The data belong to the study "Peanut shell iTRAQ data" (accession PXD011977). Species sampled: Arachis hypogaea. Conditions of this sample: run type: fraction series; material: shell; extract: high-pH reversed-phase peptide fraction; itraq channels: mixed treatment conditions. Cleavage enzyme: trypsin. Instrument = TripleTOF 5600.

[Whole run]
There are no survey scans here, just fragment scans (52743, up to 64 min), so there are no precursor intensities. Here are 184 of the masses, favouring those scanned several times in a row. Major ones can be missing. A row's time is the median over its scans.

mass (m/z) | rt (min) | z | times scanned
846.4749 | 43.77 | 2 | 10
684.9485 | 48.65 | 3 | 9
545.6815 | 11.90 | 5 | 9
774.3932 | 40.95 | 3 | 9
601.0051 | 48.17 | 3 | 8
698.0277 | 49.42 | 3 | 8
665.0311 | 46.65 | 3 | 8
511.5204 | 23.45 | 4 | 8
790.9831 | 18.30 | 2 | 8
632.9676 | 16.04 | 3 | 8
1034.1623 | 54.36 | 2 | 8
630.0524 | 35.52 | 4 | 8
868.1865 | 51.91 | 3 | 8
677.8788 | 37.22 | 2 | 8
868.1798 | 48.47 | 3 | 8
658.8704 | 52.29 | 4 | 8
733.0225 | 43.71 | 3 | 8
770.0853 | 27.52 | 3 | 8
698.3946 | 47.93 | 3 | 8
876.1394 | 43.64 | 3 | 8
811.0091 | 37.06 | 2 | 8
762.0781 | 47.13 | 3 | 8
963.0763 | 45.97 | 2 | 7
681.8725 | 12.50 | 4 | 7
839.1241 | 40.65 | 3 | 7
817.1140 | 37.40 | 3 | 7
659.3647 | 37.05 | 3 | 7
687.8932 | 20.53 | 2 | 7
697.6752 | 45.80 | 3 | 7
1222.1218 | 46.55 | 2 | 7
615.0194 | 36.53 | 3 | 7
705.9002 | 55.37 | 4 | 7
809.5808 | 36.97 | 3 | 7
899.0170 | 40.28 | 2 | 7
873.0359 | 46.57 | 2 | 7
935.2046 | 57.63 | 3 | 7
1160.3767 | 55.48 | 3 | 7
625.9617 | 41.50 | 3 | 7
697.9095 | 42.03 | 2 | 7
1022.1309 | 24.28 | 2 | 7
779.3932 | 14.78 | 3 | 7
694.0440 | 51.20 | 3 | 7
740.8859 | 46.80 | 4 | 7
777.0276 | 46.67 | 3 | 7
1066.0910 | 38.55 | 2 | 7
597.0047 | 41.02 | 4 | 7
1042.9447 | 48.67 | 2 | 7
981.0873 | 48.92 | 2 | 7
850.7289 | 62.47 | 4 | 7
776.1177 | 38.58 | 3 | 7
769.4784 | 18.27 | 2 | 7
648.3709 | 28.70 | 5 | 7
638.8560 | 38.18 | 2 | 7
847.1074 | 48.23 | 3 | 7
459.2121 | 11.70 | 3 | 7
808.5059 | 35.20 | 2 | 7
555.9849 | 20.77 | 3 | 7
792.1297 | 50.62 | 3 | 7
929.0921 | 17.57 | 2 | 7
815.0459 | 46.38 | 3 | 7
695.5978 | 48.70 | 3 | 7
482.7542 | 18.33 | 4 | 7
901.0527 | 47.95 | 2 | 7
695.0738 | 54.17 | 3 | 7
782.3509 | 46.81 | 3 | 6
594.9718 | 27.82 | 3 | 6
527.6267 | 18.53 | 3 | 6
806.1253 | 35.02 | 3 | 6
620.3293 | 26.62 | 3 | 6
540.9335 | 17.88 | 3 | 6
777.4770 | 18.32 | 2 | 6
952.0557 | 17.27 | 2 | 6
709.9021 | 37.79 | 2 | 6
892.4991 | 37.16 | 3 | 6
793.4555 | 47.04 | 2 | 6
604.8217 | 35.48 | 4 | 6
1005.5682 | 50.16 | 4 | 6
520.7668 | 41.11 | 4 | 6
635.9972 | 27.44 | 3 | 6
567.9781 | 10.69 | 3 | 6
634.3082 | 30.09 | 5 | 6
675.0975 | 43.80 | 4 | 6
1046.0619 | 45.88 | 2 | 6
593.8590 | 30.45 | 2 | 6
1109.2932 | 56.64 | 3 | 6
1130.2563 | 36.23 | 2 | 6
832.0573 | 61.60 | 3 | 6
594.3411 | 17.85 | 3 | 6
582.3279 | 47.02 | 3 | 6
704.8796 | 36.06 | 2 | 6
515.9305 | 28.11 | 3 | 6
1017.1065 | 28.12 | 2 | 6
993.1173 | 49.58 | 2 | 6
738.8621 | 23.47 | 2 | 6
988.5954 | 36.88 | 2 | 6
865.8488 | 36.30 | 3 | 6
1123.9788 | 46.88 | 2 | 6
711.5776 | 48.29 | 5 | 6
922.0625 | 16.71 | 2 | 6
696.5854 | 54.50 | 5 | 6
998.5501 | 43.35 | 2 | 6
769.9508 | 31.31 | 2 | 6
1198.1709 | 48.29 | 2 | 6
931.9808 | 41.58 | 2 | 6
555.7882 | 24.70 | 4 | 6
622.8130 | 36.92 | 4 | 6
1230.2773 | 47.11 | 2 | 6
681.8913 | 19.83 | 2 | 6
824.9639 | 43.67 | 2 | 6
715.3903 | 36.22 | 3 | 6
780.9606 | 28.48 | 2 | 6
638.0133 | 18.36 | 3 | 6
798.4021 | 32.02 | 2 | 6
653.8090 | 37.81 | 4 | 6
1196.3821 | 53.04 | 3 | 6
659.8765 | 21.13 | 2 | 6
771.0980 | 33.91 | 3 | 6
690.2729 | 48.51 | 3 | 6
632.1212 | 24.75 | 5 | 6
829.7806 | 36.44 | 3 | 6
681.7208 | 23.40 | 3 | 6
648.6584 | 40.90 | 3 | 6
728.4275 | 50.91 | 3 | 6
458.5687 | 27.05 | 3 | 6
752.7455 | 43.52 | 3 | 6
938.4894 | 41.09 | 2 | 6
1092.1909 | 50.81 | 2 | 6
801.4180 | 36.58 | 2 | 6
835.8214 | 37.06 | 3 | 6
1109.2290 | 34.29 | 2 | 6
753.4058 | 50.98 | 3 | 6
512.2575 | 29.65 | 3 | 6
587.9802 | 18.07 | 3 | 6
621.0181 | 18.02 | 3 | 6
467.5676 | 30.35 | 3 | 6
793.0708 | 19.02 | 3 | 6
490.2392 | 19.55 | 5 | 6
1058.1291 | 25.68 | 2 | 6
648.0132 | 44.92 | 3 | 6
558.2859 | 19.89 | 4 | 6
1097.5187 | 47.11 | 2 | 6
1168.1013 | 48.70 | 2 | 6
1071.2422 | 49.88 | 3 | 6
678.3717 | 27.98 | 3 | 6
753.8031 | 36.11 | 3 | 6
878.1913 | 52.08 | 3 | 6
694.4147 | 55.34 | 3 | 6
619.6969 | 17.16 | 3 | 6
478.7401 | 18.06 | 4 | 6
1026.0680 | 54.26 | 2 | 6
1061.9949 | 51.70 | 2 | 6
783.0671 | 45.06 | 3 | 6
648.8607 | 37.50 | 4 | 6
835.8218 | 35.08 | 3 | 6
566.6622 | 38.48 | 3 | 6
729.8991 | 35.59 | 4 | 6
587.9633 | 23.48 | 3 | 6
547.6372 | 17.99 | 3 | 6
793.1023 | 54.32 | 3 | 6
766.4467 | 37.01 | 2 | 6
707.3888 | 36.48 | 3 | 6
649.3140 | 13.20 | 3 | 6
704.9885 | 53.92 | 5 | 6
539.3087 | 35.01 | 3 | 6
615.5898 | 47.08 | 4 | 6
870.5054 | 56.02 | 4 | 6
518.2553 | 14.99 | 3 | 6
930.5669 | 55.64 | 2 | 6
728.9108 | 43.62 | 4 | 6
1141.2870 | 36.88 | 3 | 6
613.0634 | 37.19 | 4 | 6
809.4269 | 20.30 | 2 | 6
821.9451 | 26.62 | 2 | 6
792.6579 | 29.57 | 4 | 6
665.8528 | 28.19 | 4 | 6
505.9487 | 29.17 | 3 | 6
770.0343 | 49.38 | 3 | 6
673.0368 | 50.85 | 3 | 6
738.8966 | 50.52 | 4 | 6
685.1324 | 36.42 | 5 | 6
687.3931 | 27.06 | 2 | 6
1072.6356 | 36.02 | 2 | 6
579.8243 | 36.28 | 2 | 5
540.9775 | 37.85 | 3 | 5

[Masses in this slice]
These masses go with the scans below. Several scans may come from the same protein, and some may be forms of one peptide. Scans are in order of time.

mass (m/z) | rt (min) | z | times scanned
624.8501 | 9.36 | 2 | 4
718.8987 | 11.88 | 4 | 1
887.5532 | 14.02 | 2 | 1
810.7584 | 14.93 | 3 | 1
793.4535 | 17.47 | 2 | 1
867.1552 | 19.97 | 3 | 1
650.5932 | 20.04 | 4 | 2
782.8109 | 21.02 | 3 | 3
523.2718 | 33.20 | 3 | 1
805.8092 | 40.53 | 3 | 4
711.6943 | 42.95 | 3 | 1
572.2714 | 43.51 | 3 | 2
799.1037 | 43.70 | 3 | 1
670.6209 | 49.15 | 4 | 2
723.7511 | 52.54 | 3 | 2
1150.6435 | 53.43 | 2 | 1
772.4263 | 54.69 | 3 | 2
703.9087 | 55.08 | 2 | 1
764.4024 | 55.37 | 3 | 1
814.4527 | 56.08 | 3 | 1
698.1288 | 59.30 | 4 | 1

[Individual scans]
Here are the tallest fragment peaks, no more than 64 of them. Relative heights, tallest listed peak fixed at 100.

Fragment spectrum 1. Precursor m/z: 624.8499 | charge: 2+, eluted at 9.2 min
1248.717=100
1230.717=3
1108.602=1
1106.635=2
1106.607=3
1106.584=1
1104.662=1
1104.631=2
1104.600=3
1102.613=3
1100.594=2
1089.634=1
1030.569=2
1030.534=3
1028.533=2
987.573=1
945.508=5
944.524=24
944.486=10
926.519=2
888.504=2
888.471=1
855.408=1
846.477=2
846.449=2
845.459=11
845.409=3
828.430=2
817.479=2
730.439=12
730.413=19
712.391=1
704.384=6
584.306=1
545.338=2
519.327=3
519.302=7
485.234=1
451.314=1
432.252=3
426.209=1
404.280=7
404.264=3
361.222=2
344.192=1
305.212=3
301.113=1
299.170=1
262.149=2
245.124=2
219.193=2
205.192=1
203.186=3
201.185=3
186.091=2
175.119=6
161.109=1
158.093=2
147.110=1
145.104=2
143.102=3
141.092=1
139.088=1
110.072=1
Leading candidate: (itraq8)-VDGQLAVSR (prob. 99%)
What each peak is:
mz,ion
175.119,y1
262.149,y2
361.222,y3
432.252,y4
545.338,y5
730.413,y7
845.459,y8
404.280,b1
519.302,b2
704.384,b4
817.479,b5
888.504,b6
987.573,b7
158.093,y1-NH3
245.124,y2-NH3
344.192,y3-NH3
828.430,y8-NH3
1248.717,parent
299.170,int(GQL)
301.113,int(DGQ)
305.212,cleaved tag

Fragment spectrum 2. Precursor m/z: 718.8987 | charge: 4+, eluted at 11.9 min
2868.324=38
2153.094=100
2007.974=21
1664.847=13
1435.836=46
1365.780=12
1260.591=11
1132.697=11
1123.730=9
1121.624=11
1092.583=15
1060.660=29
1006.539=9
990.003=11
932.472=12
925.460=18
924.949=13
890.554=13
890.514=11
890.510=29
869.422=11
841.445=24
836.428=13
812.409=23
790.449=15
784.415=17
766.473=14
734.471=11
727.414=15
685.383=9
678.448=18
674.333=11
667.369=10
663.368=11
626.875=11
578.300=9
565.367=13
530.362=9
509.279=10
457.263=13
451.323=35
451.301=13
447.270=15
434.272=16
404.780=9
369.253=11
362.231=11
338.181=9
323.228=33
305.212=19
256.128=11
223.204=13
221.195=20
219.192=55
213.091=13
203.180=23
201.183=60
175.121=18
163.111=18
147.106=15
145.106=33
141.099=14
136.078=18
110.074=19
Leading candidate: (itraq8)-K(itraq8)ASVEENSNNVTTPDLNK(itraq8) (prob. 90%)
What each peak is:
mz,ion
451.323,y1
565.367,y2
678.448,y3
890.514,y5
369.253,b1(2+)
404.780,b2(2+)
626.875,b6(2+)
727.414,b8(2+)
784.415,b9(2+)
841.445,b10(2+)
1664.847,b10-NH3
305.212,cleaved tag

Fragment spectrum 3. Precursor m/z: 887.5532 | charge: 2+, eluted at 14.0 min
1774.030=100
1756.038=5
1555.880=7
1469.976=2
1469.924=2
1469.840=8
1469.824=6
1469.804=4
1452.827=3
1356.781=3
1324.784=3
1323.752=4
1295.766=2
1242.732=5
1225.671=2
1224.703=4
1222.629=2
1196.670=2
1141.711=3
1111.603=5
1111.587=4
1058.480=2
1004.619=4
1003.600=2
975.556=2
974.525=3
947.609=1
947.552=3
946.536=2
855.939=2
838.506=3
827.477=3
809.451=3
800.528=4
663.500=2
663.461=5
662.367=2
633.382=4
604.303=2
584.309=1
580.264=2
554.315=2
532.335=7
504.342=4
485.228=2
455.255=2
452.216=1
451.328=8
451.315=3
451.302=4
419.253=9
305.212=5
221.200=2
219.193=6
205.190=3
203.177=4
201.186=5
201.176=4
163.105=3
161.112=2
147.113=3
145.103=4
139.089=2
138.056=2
Leading candidate: (itraq8)-NITHGFHLVK(itraq8) (prob. 99%)
What each peak is:
mz,ion
451.315,y1
663.461,y3
800.528,y4
947.609,y5
1004.619,y6
1242.732,y8
419.253,b1
532.335,b2
633.382,b3
827.477,b5
974.525,b6
1111.587,b7
1224.703,b8
1323.752,b9
662.367,b9(2+)
1225.671,y8-NH3
809.451,b5-H2O
504.342,a2
946.536,a6
1196.670,a8
305.212,cleaved tag

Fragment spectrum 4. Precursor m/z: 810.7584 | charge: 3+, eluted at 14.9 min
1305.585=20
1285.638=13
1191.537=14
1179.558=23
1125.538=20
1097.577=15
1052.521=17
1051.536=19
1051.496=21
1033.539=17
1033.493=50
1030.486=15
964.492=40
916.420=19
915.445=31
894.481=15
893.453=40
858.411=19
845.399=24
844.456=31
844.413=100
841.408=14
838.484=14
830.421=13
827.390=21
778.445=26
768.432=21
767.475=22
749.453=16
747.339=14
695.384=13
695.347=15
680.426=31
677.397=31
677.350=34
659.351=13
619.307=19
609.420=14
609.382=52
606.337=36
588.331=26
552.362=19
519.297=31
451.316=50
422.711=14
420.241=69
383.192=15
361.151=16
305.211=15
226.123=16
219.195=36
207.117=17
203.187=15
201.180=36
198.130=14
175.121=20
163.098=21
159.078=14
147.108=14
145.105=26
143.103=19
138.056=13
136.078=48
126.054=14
Leading candidate: (itraq8)-DVSATDASFSGSYASAGTK(itraq8) (prob. 99%)
What each peak is:
mz,ion
451.316,y1
552.362,y2
609.382,y3
680.426,y4
838.484,y6
420.241,b1
606.337,b3
893.453,b6
964.492,b7
1051.536,b8
1285.638,b10
749.453,y5-H2O
588.331,b3-H2O
1033.493,b8-H2O
136.078,Y immonium
305.211,cleaved tag

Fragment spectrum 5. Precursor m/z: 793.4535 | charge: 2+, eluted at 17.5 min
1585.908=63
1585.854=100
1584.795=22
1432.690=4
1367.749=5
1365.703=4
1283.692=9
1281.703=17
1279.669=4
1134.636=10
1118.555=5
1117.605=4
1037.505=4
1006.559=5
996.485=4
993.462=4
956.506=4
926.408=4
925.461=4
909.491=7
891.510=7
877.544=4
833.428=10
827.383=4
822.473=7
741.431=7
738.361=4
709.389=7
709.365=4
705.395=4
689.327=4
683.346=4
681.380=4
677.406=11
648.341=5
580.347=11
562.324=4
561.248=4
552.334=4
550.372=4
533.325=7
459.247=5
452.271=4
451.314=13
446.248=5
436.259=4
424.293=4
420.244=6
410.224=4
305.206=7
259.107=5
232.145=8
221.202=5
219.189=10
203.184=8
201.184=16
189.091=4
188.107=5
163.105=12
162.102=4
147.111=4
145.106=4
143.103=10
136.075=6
Leading candidate: (itraq8)-FQELSPEK(itraq8) (prob. 99%)
What each peak is:
mz,ion
451.314,y1
677.406,y3
877.544,y5
1134.636,y7
580.347,b2
709.389,b3
822.473,b4
909.491,b5
1006.559,b6
562.324,b2-H2O
891.510,b5-H2O
1117.605,b7-H2O
1118.555,b7-NH3
424.293,a1
552.334,a2
681.380,a3
1585.908,parent

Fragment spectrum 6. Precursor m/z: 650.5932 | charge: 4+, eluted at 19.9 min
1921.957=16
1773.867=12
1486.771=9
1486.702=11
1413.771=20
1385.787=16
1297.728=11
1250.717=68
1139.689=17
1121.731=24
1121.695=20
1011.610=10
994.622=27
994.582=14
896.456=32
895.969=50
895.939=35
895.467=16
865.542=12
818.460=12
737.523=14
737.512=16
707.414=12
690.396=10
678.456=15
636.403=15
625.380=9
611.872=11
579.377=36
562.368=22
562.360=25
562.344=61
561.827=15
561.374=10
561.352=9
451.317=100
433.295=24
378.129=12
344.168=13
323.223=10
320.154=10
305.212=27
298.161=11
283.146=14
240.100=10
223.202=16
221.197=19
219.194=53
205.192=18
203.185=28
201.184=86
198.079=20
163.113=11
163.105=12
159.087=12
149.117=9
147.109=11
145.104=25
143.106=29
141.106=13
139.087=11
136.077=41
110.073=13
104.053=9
Leading candidate: (itraq8)-K(itraq8)QEQQYFDDMVQK(itraq8) (prob. 99%)
What each peak is:
mz,ion
451.317,y1
579.377,y2
678.456,y3
737.512,b1
433.295,b2(2+)
994.622,b3
1250.717,b5
1413.771,b6
707.414,b6(2+)
895.969,b9(2+)
1921.957,b10
562.344,y2-NH3
1773.867,b9-NH3
378.129,int(FDD)
104.053,M immonium
136.077,Y immonium
305.212,cleaved tag

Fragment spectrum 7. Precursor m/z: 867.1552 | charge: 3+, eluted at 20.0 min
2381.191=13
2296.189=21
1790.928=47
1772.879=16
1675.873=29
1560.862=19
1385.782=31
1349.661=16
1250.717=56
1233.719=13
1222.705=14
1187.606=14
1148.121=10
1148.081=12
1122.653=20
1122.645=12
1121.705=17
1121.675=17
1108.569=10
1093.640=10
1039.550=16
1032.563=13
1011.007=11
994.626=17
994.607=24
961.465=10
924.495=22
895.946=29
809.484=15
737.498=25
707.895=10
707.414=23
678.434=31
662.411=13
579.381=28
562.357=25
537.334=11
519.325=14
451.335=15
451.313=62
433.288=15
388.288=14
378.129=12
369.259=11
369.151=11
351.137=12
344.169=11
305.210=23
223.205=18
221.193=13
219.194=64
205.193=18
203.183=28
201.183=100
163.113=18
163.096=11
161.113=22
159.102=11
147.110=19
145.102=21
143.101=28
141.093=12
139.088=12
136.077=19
The same neutral mass as scan 6, at another charge and at about the same time. Shared peaks include that scan's b1, b2(2+), b3, b5, b6(2+), y1 and y2.
Leading candidate: (itraq8)-K(itraq8)QEQQYFDDMVQK(itraq8) (prob. 99%)
What each peak is:
mz,ion
451.313,y1
579.381,y2
678.434,y3
809.484,y4
924.495,y5
1039.550,y6
1349.661,y8
737.498,b1
369.259,b1(2+)
433.288,b2(2+)
994.607,b3
1122.653,b4
1250.717,b5
707.414,b6(2+)
1560.862,b7
1675.873,b8
1790.928,b9
895.946,b9(2+)
961.465,b10(2+)
1011.007,b11(2+)
562.357,y2-NH3
1233.719,b5-NH3
1772.879,b9-H2O
378.129,int(FDD)
136.077,Y immonium
305.210,cleaved tag

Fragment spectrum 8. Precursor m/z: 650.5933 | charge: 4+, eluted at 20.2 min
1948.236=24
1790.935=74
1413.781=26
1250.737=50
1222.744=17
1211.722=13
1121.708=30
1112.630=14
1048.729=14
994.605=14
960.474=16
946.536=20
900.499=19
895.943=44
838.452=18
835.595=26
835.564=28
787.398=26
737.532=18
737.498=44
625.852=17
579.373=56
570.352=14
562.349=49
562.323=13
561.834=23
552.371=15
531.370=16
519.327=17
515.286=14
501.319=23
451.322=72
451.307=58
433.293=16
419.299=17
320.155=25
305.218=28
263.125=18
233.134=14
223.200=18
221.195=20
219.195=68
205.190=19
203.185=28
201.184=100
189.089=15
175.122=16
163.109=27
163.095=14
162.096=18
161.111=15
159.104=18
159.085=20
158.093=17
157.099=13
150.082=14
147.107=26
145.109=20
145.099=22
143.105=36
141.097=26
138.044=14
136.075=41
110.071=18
Same precursor as scan 6 and at about the same time. The peaks in common include that scan's b1, b2(2+), b3, b5, b6, y1 and y2.
Leading candidate: (itraq8)-K(itraq8)QEQQYFDDMVQK(itraq8) (prob. 99%)
What each peak is:
mz,ion
451.322,y1
579.373,y2
737.498,b1
433.293,b2(2+)
994.605,b3
561.834,b4(2+)
1250.737,b5
1413.781,b6
838.452,b8(2+)
1790.935,b9
562.349,y2-NH3
136.075,Y immonium

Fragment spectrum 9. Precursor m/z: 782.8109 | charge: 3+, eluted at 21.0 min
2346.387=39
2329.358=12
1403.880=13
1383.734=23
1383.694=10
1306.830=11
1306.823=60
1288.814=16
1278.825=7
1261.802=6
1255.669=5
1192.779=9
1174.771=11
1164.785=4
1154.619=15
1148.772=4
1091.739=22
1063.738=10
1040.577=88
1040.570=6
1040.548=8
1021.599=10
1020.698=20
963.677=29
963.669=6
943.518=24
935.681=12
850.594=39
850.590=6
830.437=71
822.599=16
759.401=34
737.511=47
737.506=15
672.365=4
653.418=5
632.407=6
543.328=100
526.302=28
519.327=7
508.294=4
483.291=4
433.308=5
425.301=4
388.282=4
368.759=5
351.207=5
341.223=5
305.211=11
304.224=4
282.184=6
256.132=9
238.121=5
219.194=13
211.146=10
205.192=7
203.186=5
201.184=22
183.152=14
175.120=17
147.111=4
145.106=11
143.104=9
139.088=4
Leading candidate: (itraq8)-K(itraq8)LIGATNPLASEPGTIR (prob. 99%)
What each peak is:
mz,ion
175.120,y1
543.328,y5
672.365,y6
759.401,y7
830.437,y8
943.518,y9
1040.570,y10
1154.619,y11
1255.669,y12
1383.734,y14
737.511,b1
850.594,b2
963.677,b3
1020.698,b4
1091.739,b5
1192.779,b6
1306.830,b7
1403.880,b8
526.302,y5-NH3
1174.771,b6-H2O
1288.814,b7-H2O
1021.599,b15-NH3(2+)
822.599,a2
935.681,a3
1063.738,a5
1164.785,a6
1278.825,a7
2346.387,parent
305.211,cleaved tag

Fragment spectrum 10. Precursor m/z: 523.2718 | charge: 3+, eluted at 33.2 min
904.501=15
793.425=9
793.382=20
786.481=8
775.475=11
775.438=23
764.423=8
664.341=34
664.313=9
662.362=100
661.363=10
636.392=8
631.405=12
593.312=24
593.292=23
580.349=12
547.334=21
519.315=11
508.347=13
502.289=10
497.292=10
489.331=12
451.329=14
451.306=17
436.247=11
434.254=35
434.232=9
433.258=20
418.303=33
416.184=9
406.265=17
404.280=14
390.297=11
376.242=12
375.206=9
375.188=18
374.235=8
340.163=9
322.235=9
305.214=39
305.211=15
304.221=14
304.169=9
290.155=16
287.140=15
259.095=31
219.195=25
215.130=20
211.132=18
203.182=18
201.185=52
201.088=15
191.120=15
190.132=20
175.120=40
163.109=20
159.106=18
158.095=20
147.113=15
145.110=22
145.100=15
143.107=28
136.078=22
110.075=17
Leading candidate: (itraq8)-ELDLEAAFAER (prob. 99%)
What each peak is:
mz,ion
175.120,y1
593.312,y5
664.341,y6
793.382,y7
434.254,b1
547.334,b2
662.362,b3
775.438,b4
904.501,b5
158.095,y1-NH3
287.140,y2-NH3
406.265,a1
305.211,cleaved tag

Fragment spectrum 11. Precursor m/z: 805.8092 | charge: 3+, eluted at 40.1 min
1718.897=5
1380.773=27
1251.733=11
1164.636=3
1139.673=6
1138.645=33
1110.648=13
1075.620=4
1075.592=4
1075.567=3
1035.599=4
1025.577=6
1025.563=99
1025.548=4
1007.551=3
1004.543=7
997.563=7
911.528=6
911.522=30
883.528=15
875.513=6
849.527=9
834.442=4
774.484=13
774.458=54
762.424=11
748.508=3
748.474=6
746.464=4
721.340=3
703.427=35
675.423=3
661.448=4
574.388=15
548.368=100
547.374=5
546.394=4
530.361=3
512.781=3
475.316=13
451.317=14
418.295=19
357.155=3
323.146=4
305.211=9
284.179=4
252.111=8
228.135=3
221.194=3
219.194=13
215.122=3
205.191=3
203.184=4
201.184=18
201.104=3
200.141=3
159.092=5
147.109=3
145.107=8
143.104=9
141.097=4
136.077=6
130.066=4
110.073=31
Leading candidate: (itraq8)-LGVEAHNIIEWTSIPK(itraq8) (prob. 99%)
What each peak is:
mz,ion
451.317,y1
548.368,y2
661.448,y3
748.474,y4
849.527,y5
1035.599,y6
1164.636,y7
418.295,b1
475.316,b2
574.388,b3
703.427,b4
774.458,b5
911.528,b6
1025.563,b7
1138.645,b8
1251.733,b9
1380.773,b10
834.442,b12(2+)
530.361,y2-H2O
1007.551,b7-H2O
546.394,a3
746.464,a5
883.528,a6
997.563,a7
1110.648,a8
200.141,int(NI-CO)
228.135,int(NI)
323.146,int(AHN)
110.073,H immonium
159.092,W immonium
305.211,cleaved tag

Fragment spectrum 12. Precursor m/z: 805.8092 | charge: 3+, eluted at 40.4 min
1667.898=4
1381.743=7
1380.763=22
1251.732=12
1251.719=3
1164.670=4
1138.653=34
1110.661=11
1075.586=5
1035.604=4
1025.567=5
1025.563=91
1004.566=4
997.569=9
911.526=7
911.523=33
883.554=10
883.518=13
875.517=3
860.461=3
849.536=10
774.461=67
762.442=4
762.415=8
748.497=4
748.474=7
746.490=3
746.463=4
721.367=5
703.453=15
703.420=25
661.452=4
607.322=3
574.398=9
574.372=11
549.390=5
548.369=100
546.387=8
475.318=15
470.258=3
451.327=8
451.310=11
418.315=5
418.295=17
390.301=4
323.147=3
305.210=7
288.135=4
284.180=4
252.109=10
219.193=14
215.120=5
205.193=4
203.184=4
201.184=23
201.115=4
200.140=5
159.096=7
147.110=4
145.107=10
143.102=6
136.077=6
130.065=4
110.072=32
Same precursor as scan 11 and at about the same time. The peaks in common include that scan's b8, b9, b10, y1, y2, y3, y5 and y6.
Leading candidate: (itraq8)-LGVEAHNIIEWTSIPK(itraq8) (prob. 99%)
What each peak is:
mz,ion
451.310,y1
548.369,y2
661.452,y3
748.497,y4
849.536,y5
1035.604,y6
1164.670,y7
418.295,b1
475.318,b2
703.420,b4
774.461,b5
911.526,b6
1025.567,b7
1138.653,b8
1251.732,b9
1380.763,b10
1667.898,b12
390.301,a1
546.387,a3
997.569,a7
1110.661,a8
252.109,int(HN)
288.135,int(WT)
323.147,int(AHN)
470.258,int(NIIE)
110.072,H immonium
305.210,cleaved tag

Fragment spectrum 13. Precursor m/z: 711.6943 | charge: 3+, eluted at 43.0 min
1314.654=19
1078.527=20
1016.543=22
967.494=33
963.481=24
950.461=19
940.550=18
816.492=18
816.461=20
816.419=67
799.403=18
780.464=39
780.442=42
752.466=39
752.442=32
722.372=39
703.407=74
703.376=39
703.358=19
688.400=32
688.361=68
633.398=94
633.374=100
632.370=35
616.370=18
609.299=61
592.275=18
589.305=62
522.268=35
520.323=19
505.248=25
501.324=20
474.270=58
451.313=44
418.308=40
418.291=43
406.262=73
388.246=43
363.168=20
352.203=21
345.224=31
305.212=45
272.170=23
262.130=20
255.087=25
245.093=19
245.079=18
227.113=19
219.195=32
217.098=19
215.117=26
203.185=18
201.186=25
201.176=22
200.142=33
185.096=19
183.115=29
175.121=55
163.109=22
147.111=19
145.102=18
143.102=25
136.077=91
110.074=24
Leading candidate: (itraq8)-TPEAIEAFNMLSPSYR at M+3 (prob. 50%) or (itraq8)-TPEAIEAFN(deam)MLSPSYR at M+2 (prob. 35%)
Deamidation and a 13C precursor both add about 1 Da.
What each peak is, taking the likeliest candidate:
mz,ion
175.121,y1
522.268,y4
609.299,y5
722.372,y6
406.262,b1
816.492,b5
1016.543,b7
505.248,y4-NH3
592.275,y5-NH3
136.077,Y immonium
305.212,cleaved tag

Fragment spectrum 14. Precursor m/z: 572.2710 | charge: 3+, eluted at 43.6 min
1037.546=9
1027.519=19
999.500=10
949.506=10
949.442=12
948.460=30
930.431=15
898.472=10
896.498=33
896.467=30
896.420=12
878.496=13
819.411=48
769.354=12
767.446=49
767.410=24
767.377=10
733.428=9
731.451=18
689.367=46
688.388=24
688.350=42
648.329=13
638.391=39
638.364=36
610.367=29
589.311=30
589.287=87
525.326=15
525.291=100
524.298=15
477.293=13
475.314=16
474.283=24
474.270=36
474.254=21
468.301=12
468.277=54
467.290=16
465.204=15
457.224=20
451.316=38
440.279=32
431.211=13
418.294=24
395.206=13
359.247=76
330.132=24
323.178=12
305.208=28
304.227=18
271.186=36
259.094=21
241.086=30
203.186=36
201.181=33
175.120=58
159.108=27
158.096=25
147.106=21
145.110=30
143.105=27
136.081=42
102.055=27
Leading candidate: unassigned

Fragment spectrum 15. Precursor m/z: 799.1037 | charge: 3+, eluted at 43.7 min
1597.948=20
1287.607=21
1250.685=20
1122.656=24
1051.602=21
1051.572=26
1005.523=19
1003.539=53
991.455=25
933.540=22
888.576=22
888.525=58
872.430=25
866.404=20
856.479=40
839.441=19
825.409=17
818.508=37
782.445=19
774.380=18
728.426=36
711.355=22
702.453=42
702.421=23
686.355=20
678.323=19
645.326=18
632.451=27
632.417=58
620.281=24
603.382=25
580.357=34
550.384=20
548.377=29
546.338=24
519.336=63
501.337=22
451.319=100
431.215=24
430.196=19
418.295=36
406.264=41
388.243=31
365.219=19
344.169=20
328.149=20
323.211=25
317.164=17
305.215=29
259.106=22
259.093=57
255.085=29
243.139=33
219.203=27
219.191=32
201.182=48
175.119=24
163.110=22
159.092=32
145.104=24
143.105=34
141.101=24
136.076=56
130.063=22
Leading candidate: not identified

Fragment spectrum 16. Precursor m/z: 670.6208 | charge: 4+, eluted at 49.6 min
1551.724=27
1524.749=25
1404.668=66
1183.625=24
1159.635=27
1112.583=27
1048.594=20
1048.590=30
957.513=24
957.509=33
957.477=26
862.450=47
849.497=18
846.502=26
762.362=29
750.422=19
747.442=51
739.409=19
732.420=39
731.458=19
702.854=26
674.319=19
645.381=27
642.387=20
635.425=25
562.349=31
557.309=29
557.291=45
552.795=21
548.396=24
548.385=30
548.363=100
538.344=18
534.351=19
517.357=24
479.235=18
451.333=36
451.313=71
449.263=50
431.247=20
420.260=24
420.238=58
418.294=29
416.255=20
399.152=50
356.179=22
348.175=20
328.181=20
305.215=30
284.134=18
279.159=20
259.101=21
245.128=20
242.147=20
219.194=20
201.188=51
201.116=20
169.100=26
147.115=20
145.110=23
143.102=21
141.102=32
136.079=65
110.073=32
Leading candidate: (itraq8)-DHISAEFQDGFLQIIIPK(itraq8) (prob. 99%)
What each peak is:
mz,ion
451.313,y1
548.363,y2
420.238,b1
557.291,b2
957.509,b6
552.795,b7(2+)
674.319,b9(2+)
1404.668,b10
1551.724,b11
739.409,b4-H2O
642.387,a3
110.073,H immonium
Probable co-eluting peptide: (itraq8)-GSITSVQAIYVPADDLTDPAPATTFAHLDATTVLSR, charge 6, m/z 670.68; its peaks: b2 449.263, b5 750.422, b6 849.497, y8 862.450, b8 1048.590, y11 1183.625

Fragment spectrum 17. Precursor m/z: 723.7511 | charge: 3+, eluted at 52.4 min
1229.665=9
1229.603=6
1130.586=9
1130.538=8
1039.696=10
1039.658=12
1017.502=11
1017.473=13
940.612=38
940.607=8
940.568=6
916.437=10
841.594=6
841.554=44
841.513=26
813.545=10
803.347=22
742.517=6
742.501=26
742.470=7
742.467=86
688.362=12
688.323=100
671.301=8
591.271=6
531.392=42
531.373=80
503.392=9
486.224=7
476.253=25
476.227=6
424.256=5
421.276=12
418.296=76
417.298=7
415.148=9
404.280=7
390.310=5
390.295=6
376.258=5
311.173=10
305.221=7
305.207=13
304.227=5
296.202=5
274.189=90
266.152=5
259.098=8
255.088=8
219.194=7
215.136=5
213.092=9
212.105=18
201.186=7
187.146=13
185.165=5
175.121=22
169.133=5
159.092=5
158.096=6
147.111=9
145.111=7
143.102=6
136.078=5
Leading candidate: (itraq8)-ILPNVVVLTIDPDSDVR (prob. 99%)
What each peak is:
mz,ion
175.121,y1
274.189,y2
476.253,y4
591.271,y5
688.323,y6
803.347,y7
916.437,y8
1017.473,y9
1130.586,y10
418.296,b1
531.373,b2
742.470,b4
841.554,b5
940.612,b6
1039.696,b7
671.301,y6-NH3
390.295,a1
503.392,a2
813.545,a5
311.173,int(PNV)
415.148,int(DPDS)
424.256,int(LPNV)

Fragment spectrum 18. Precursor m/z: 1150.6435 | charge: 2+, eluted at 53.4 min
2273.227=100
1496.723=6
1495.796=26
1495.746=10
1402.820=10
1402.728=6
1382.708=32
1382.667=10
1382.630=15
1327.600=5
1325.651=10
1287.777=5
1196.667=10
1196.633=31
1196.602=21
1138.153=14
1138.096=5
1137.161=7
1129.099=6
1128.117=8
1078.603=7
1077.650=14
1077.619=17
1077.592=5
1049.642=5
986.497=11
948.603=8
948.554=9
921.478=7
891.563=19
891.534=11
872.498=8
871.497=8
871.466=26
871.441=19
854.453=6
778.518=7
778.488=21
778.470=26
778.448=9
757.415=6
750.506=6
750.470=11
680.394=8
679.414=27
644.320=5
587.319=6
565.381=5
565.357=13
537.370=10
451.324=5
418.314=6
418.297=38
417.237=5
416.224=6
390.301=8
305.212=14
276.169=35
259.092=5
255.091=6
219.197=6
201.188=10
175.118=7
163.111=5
Leading candidate: no peptide assigned

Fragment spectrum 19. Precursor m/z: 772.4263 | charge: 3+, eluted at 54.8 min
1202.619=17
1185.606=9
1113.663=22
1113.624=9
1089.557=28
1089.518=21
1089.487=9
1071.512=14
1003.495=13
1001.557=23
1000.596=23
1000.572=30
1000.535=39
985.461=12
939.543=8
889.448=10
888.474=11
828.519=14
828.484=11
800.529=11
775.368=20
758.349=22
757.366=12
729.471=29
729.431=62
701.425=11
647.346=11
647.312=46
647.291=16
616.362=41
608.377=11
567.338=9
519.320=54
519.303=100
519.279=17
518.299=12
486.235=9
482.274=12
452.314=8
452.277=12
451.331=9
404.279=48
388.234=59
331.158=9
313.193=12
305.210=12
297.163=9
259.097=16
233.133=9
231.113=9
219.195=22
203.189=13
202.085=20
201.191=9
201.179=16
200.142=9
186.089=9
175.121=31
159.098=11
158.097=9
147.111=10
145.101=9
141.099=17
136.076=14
Leading candidate: (itraq8)-VDPLVGDLLSNLQGSDGGVR (prob. 99%)
What each peak is:
mz,ion
175.121,y1
388.234,y4
647.312,y7
775.368,y8
1089.518,y11
1202.619,y12
404.279,b1
519.303,b2
616.362,b3
729.431,b4
828.519,b5
1000.572,b7
1113.663,b8
486.235,y5-NH3
757.366,y8-H2O
758.349,y8-NH3
985.461,y10-NH3
1071.512,y11-H2O
1185.606,y12-NH3
186.089,int(QG)

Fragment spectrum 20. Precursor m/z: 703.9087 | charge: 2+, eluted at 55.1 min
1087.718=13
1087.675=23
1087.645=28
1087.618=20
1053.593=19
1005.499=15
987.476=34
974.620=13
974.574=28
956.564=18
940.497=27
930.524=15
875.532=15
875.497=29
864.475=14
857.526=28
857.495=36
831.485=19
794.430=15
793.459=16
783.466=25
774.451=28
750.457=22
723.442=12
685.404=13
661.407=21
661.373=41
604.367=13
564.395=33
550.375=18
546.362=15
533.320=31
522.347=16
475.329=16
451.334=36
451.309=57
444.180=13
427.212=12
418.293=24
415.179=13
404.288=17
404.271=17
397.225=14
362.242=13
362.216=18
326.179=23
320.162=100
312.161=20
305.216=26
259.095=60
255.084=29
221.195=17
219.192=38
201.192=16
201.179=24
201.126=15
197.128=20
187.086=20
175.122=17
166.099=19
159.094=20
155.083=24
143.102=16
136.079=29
Leading candidate: (itraq8)-GIADLTVLPGF (prob. 70%)
What each peak is:
mz,ion
320.162,y3
546.362,b3
661.373,b4
774.451,b5
875.497,b6
974.574,b7
1087.675,b8
857.495,b6-H2O
956.564,b7-H2O

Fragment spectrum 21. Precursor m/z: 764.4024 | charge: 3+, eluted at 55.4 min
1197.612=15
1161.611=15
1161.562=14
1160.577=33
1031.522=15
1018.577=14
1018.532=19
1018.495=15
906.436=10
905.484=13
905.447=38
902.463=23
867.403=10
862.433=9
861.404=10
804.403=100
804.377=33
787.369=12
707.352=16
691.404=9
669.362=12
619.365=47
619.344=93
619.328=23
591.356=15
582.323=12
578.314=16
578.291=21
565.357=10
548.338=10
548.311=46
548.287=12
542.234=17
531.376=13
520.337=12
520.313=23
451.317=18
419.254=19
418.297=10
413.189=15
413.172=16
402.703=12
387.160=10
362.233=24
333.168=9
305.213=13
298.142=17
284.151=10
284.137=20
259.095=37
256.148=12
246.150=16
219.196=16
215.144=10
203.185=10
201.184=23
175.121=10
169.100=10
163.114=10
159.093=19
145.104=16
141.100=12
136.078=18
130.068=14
Leading candidate: (itraq8)-GWAPWEEILTPEANFAR (prob. 99%)
What each peak is:
mz,ion
175.121,y1
578.314,y5
707.352,y6
804.403,y7
402.703,y7(2+)
905.447,y8
1018.532,y9
362.233,b1
548.311,b2
619.344,b3
1031.522,b6
1160.577,b7
787.369,y7-NH3
520.313,a2
591.356,a3
298.142,int(PEA)
159.093,W immonium
305.213,cleaved tag

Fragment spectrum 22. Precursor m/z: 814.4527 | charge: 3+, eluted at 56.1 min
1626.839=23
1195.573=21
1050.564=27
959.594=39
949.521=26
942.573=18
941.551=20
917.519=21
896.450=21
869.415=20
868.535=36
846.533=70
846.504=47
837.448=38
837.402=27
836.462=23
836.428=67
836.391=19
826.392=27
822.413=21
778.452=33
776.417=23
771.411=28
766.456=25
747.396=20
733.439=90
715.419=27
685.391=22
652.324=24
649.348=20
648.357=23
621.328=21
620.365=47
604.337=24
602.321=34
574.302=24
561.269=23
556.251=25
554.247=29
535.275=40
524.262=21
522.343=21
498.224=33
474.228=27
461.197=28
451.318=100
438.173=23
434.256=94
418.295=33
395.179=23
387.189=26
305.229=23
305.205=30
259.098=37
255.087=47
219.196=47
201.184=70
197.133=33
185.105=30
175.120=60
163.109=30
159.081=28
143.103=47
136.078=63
Leading candidate: (itraq8)-EVSLLLSEDTTITSLMQTR (prob. 99%)
What each peak is:
mz,ion
175.120,y1
535.275,y4
648.357,y5
836.428,y7
949.521,y8
1050.564,y9
434.256,b1
620.365,b3
733.439,b4
846.533,b5
959.594,b6
715.419,b4-H2O

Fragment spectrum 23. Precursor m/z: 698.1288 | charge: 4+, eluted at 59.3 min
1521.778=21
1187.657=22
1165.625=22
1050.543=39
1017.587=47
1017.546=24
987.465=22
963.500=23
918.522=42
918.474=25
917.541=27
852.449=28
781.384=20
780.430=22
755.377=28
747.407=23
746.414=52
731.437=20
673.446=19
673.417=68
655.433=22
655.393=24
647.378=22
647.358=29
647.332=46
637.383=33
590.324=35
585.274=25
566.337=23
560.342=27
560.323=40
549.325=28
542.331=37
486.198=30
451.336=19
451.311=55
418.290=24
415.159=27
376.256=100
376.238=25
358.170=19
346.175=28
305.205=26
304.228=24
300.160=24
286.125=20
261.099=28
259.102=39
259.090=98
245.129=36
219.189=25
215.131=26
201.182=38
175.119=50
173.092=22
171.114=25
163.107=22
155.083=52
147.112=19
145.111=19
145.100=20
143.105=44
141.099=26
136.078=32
Leading candidate: (itraq8)-APSLPFTPGMEAVGIVTAVGSGLTGR (prob. 90%)
What each peak is:
mz,ion
175.119,y1
590.324,y6
647.358,y7
746.414,y8
1017.587,y11
1187.657,y13
376.256,b1
560.342,b3
673.417,b4
917.541,b6
215.131,y4-NH3(2+)
1050.543,y22-NH3(2+)
542.331,b3-H2O
346.175,int(PFT)
486.198,int(PGMEA)
585.274,int(PGMEAV)

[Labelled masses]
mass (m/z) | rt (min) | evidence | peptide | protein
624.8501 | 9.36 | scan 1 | (itraq8)-VDGQLAVSR | protein-serine/threonine phosphatase (A0A445A3G6)
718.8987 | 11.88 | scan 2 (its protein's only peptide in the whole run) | (itraq8)-K(itraq8)ASVEENSNNVTTPDLNK(itraq8) | SAP domain-containing protein (A0A445B8P8) (rests on one peptide)
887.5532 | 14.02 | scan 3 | (itraq8)-NITHGFHLVK(itraq8) | protein-serine/threonine phosphatase (A0A445A3G6)
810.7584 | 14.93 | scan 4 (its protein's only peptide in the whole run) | (itraq8)-DVSATDASFSGSYASAGTK(itraq8) | SAM domain-containing protein (A0A445DPB7) (rests on one peptide)
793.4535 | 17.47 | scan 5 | (itraq8)-FQELSPEK(itraq8) | T-complex protein 1 subunit epsilon (A0A444X0C6)
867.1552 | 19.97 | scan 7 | (itraq8)-K(itraq8)QEQQYFDDMVQK(itraq8) | T-complex protein 1 subunit epsilon (A0A444X0C6)
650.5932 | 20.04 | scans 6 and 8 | (itraq8)-K(itraq8)QEQQYFDDMVQK(itraq8) | T-complex protein 1 subunit epsilon (A0A444X0C6)
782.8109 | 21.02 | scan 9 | (itraq8)-K(itraq8)LIGATNPLASEPGTIR | Nucleoside diphosphate kinase (Q45W80)
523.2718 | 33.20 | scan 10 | (itraq8)-ELDLEAAFAER | S1 motif domain-containing protein (A0A444XWG2)
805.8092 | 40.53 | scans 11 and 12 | (itraq8)-LGVEAHNIIEWTSIPK(itraq8) | Acid phosphatase (A0A445BPP0)
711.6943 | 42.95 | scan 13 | (itraq8)-TPEAIEAFNMLSPSYR at M+3 (uncertain) | S1 motif domain-containing protein (A0A444XWG2)
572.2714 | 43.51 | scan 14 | unlabelled | -
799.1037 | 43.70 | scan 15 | unlabelled | -
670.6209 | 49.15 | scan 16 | (itraq8)-DHISAEFQDGFLQIIIPK(itraq8) | SHSP domain-containing protein (A0A444YEY7)
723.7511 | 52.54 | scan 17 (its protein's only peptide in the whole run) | (itraq8)-ILPNVVVLTIDPDSDVR | Protein kinase domain-containing protein (A0A445BJA7) (rests on one peptide)
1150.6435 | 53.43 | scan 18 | unlabelled | -
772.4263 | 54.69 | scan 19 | (itraq8)-VDPLVGDLLSNLQGSDGGVR | TOG domain-containing protein (A0A445CP60)
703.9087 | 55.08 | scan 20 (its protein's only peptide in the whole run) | (itraq8)-GIADLTVLPGF (uncertain) | glycine--tRNA ligase (A0A444XDP1), if the peptide is right (rests on one peptide)
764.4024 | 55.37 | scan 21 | (itraq8)-GWAPWEEILTPEANFAR | S1 motif domain-containing protein (A0A444XWG2)
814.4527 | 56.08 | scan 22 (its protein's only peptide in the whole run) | (itraq8)-EVSLLLSEDTTITSLMQTR | Uncharacterized protein (A0A445CVU1) (rests on one peptide)
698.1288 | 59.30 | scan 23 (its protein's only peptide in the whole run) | (itraq8)-APSLPFTPGMEAVGIVTAVGSGLTGR | Probable quinone oxidoreductase (A0A445C0E7) (rests on one peptide)

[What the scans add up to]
- Scans 1 and 3: 2 peptides of protein-serine/threonine phosphatase (Ahy_B03g066170, A0A445A3G6). These scans cover residues 32-41 and 191-199 of its 282 residues.
- Scans 5, 6, 7 and 8: 2 peptides of T-complex protein 1 subunit epsilon (Ahy_B10g101769, A0A444X0C6). These scans cover residues 275-287 and 341-348 of its 591 residues.
- Scans 10, 13 and 21: 3 peptides of S1 motif domain-containing protein (Ahy_B08g088987, A0A444XWG2). These scans cover residues 84-100, 113-128 and 474-484 of its 686 residues.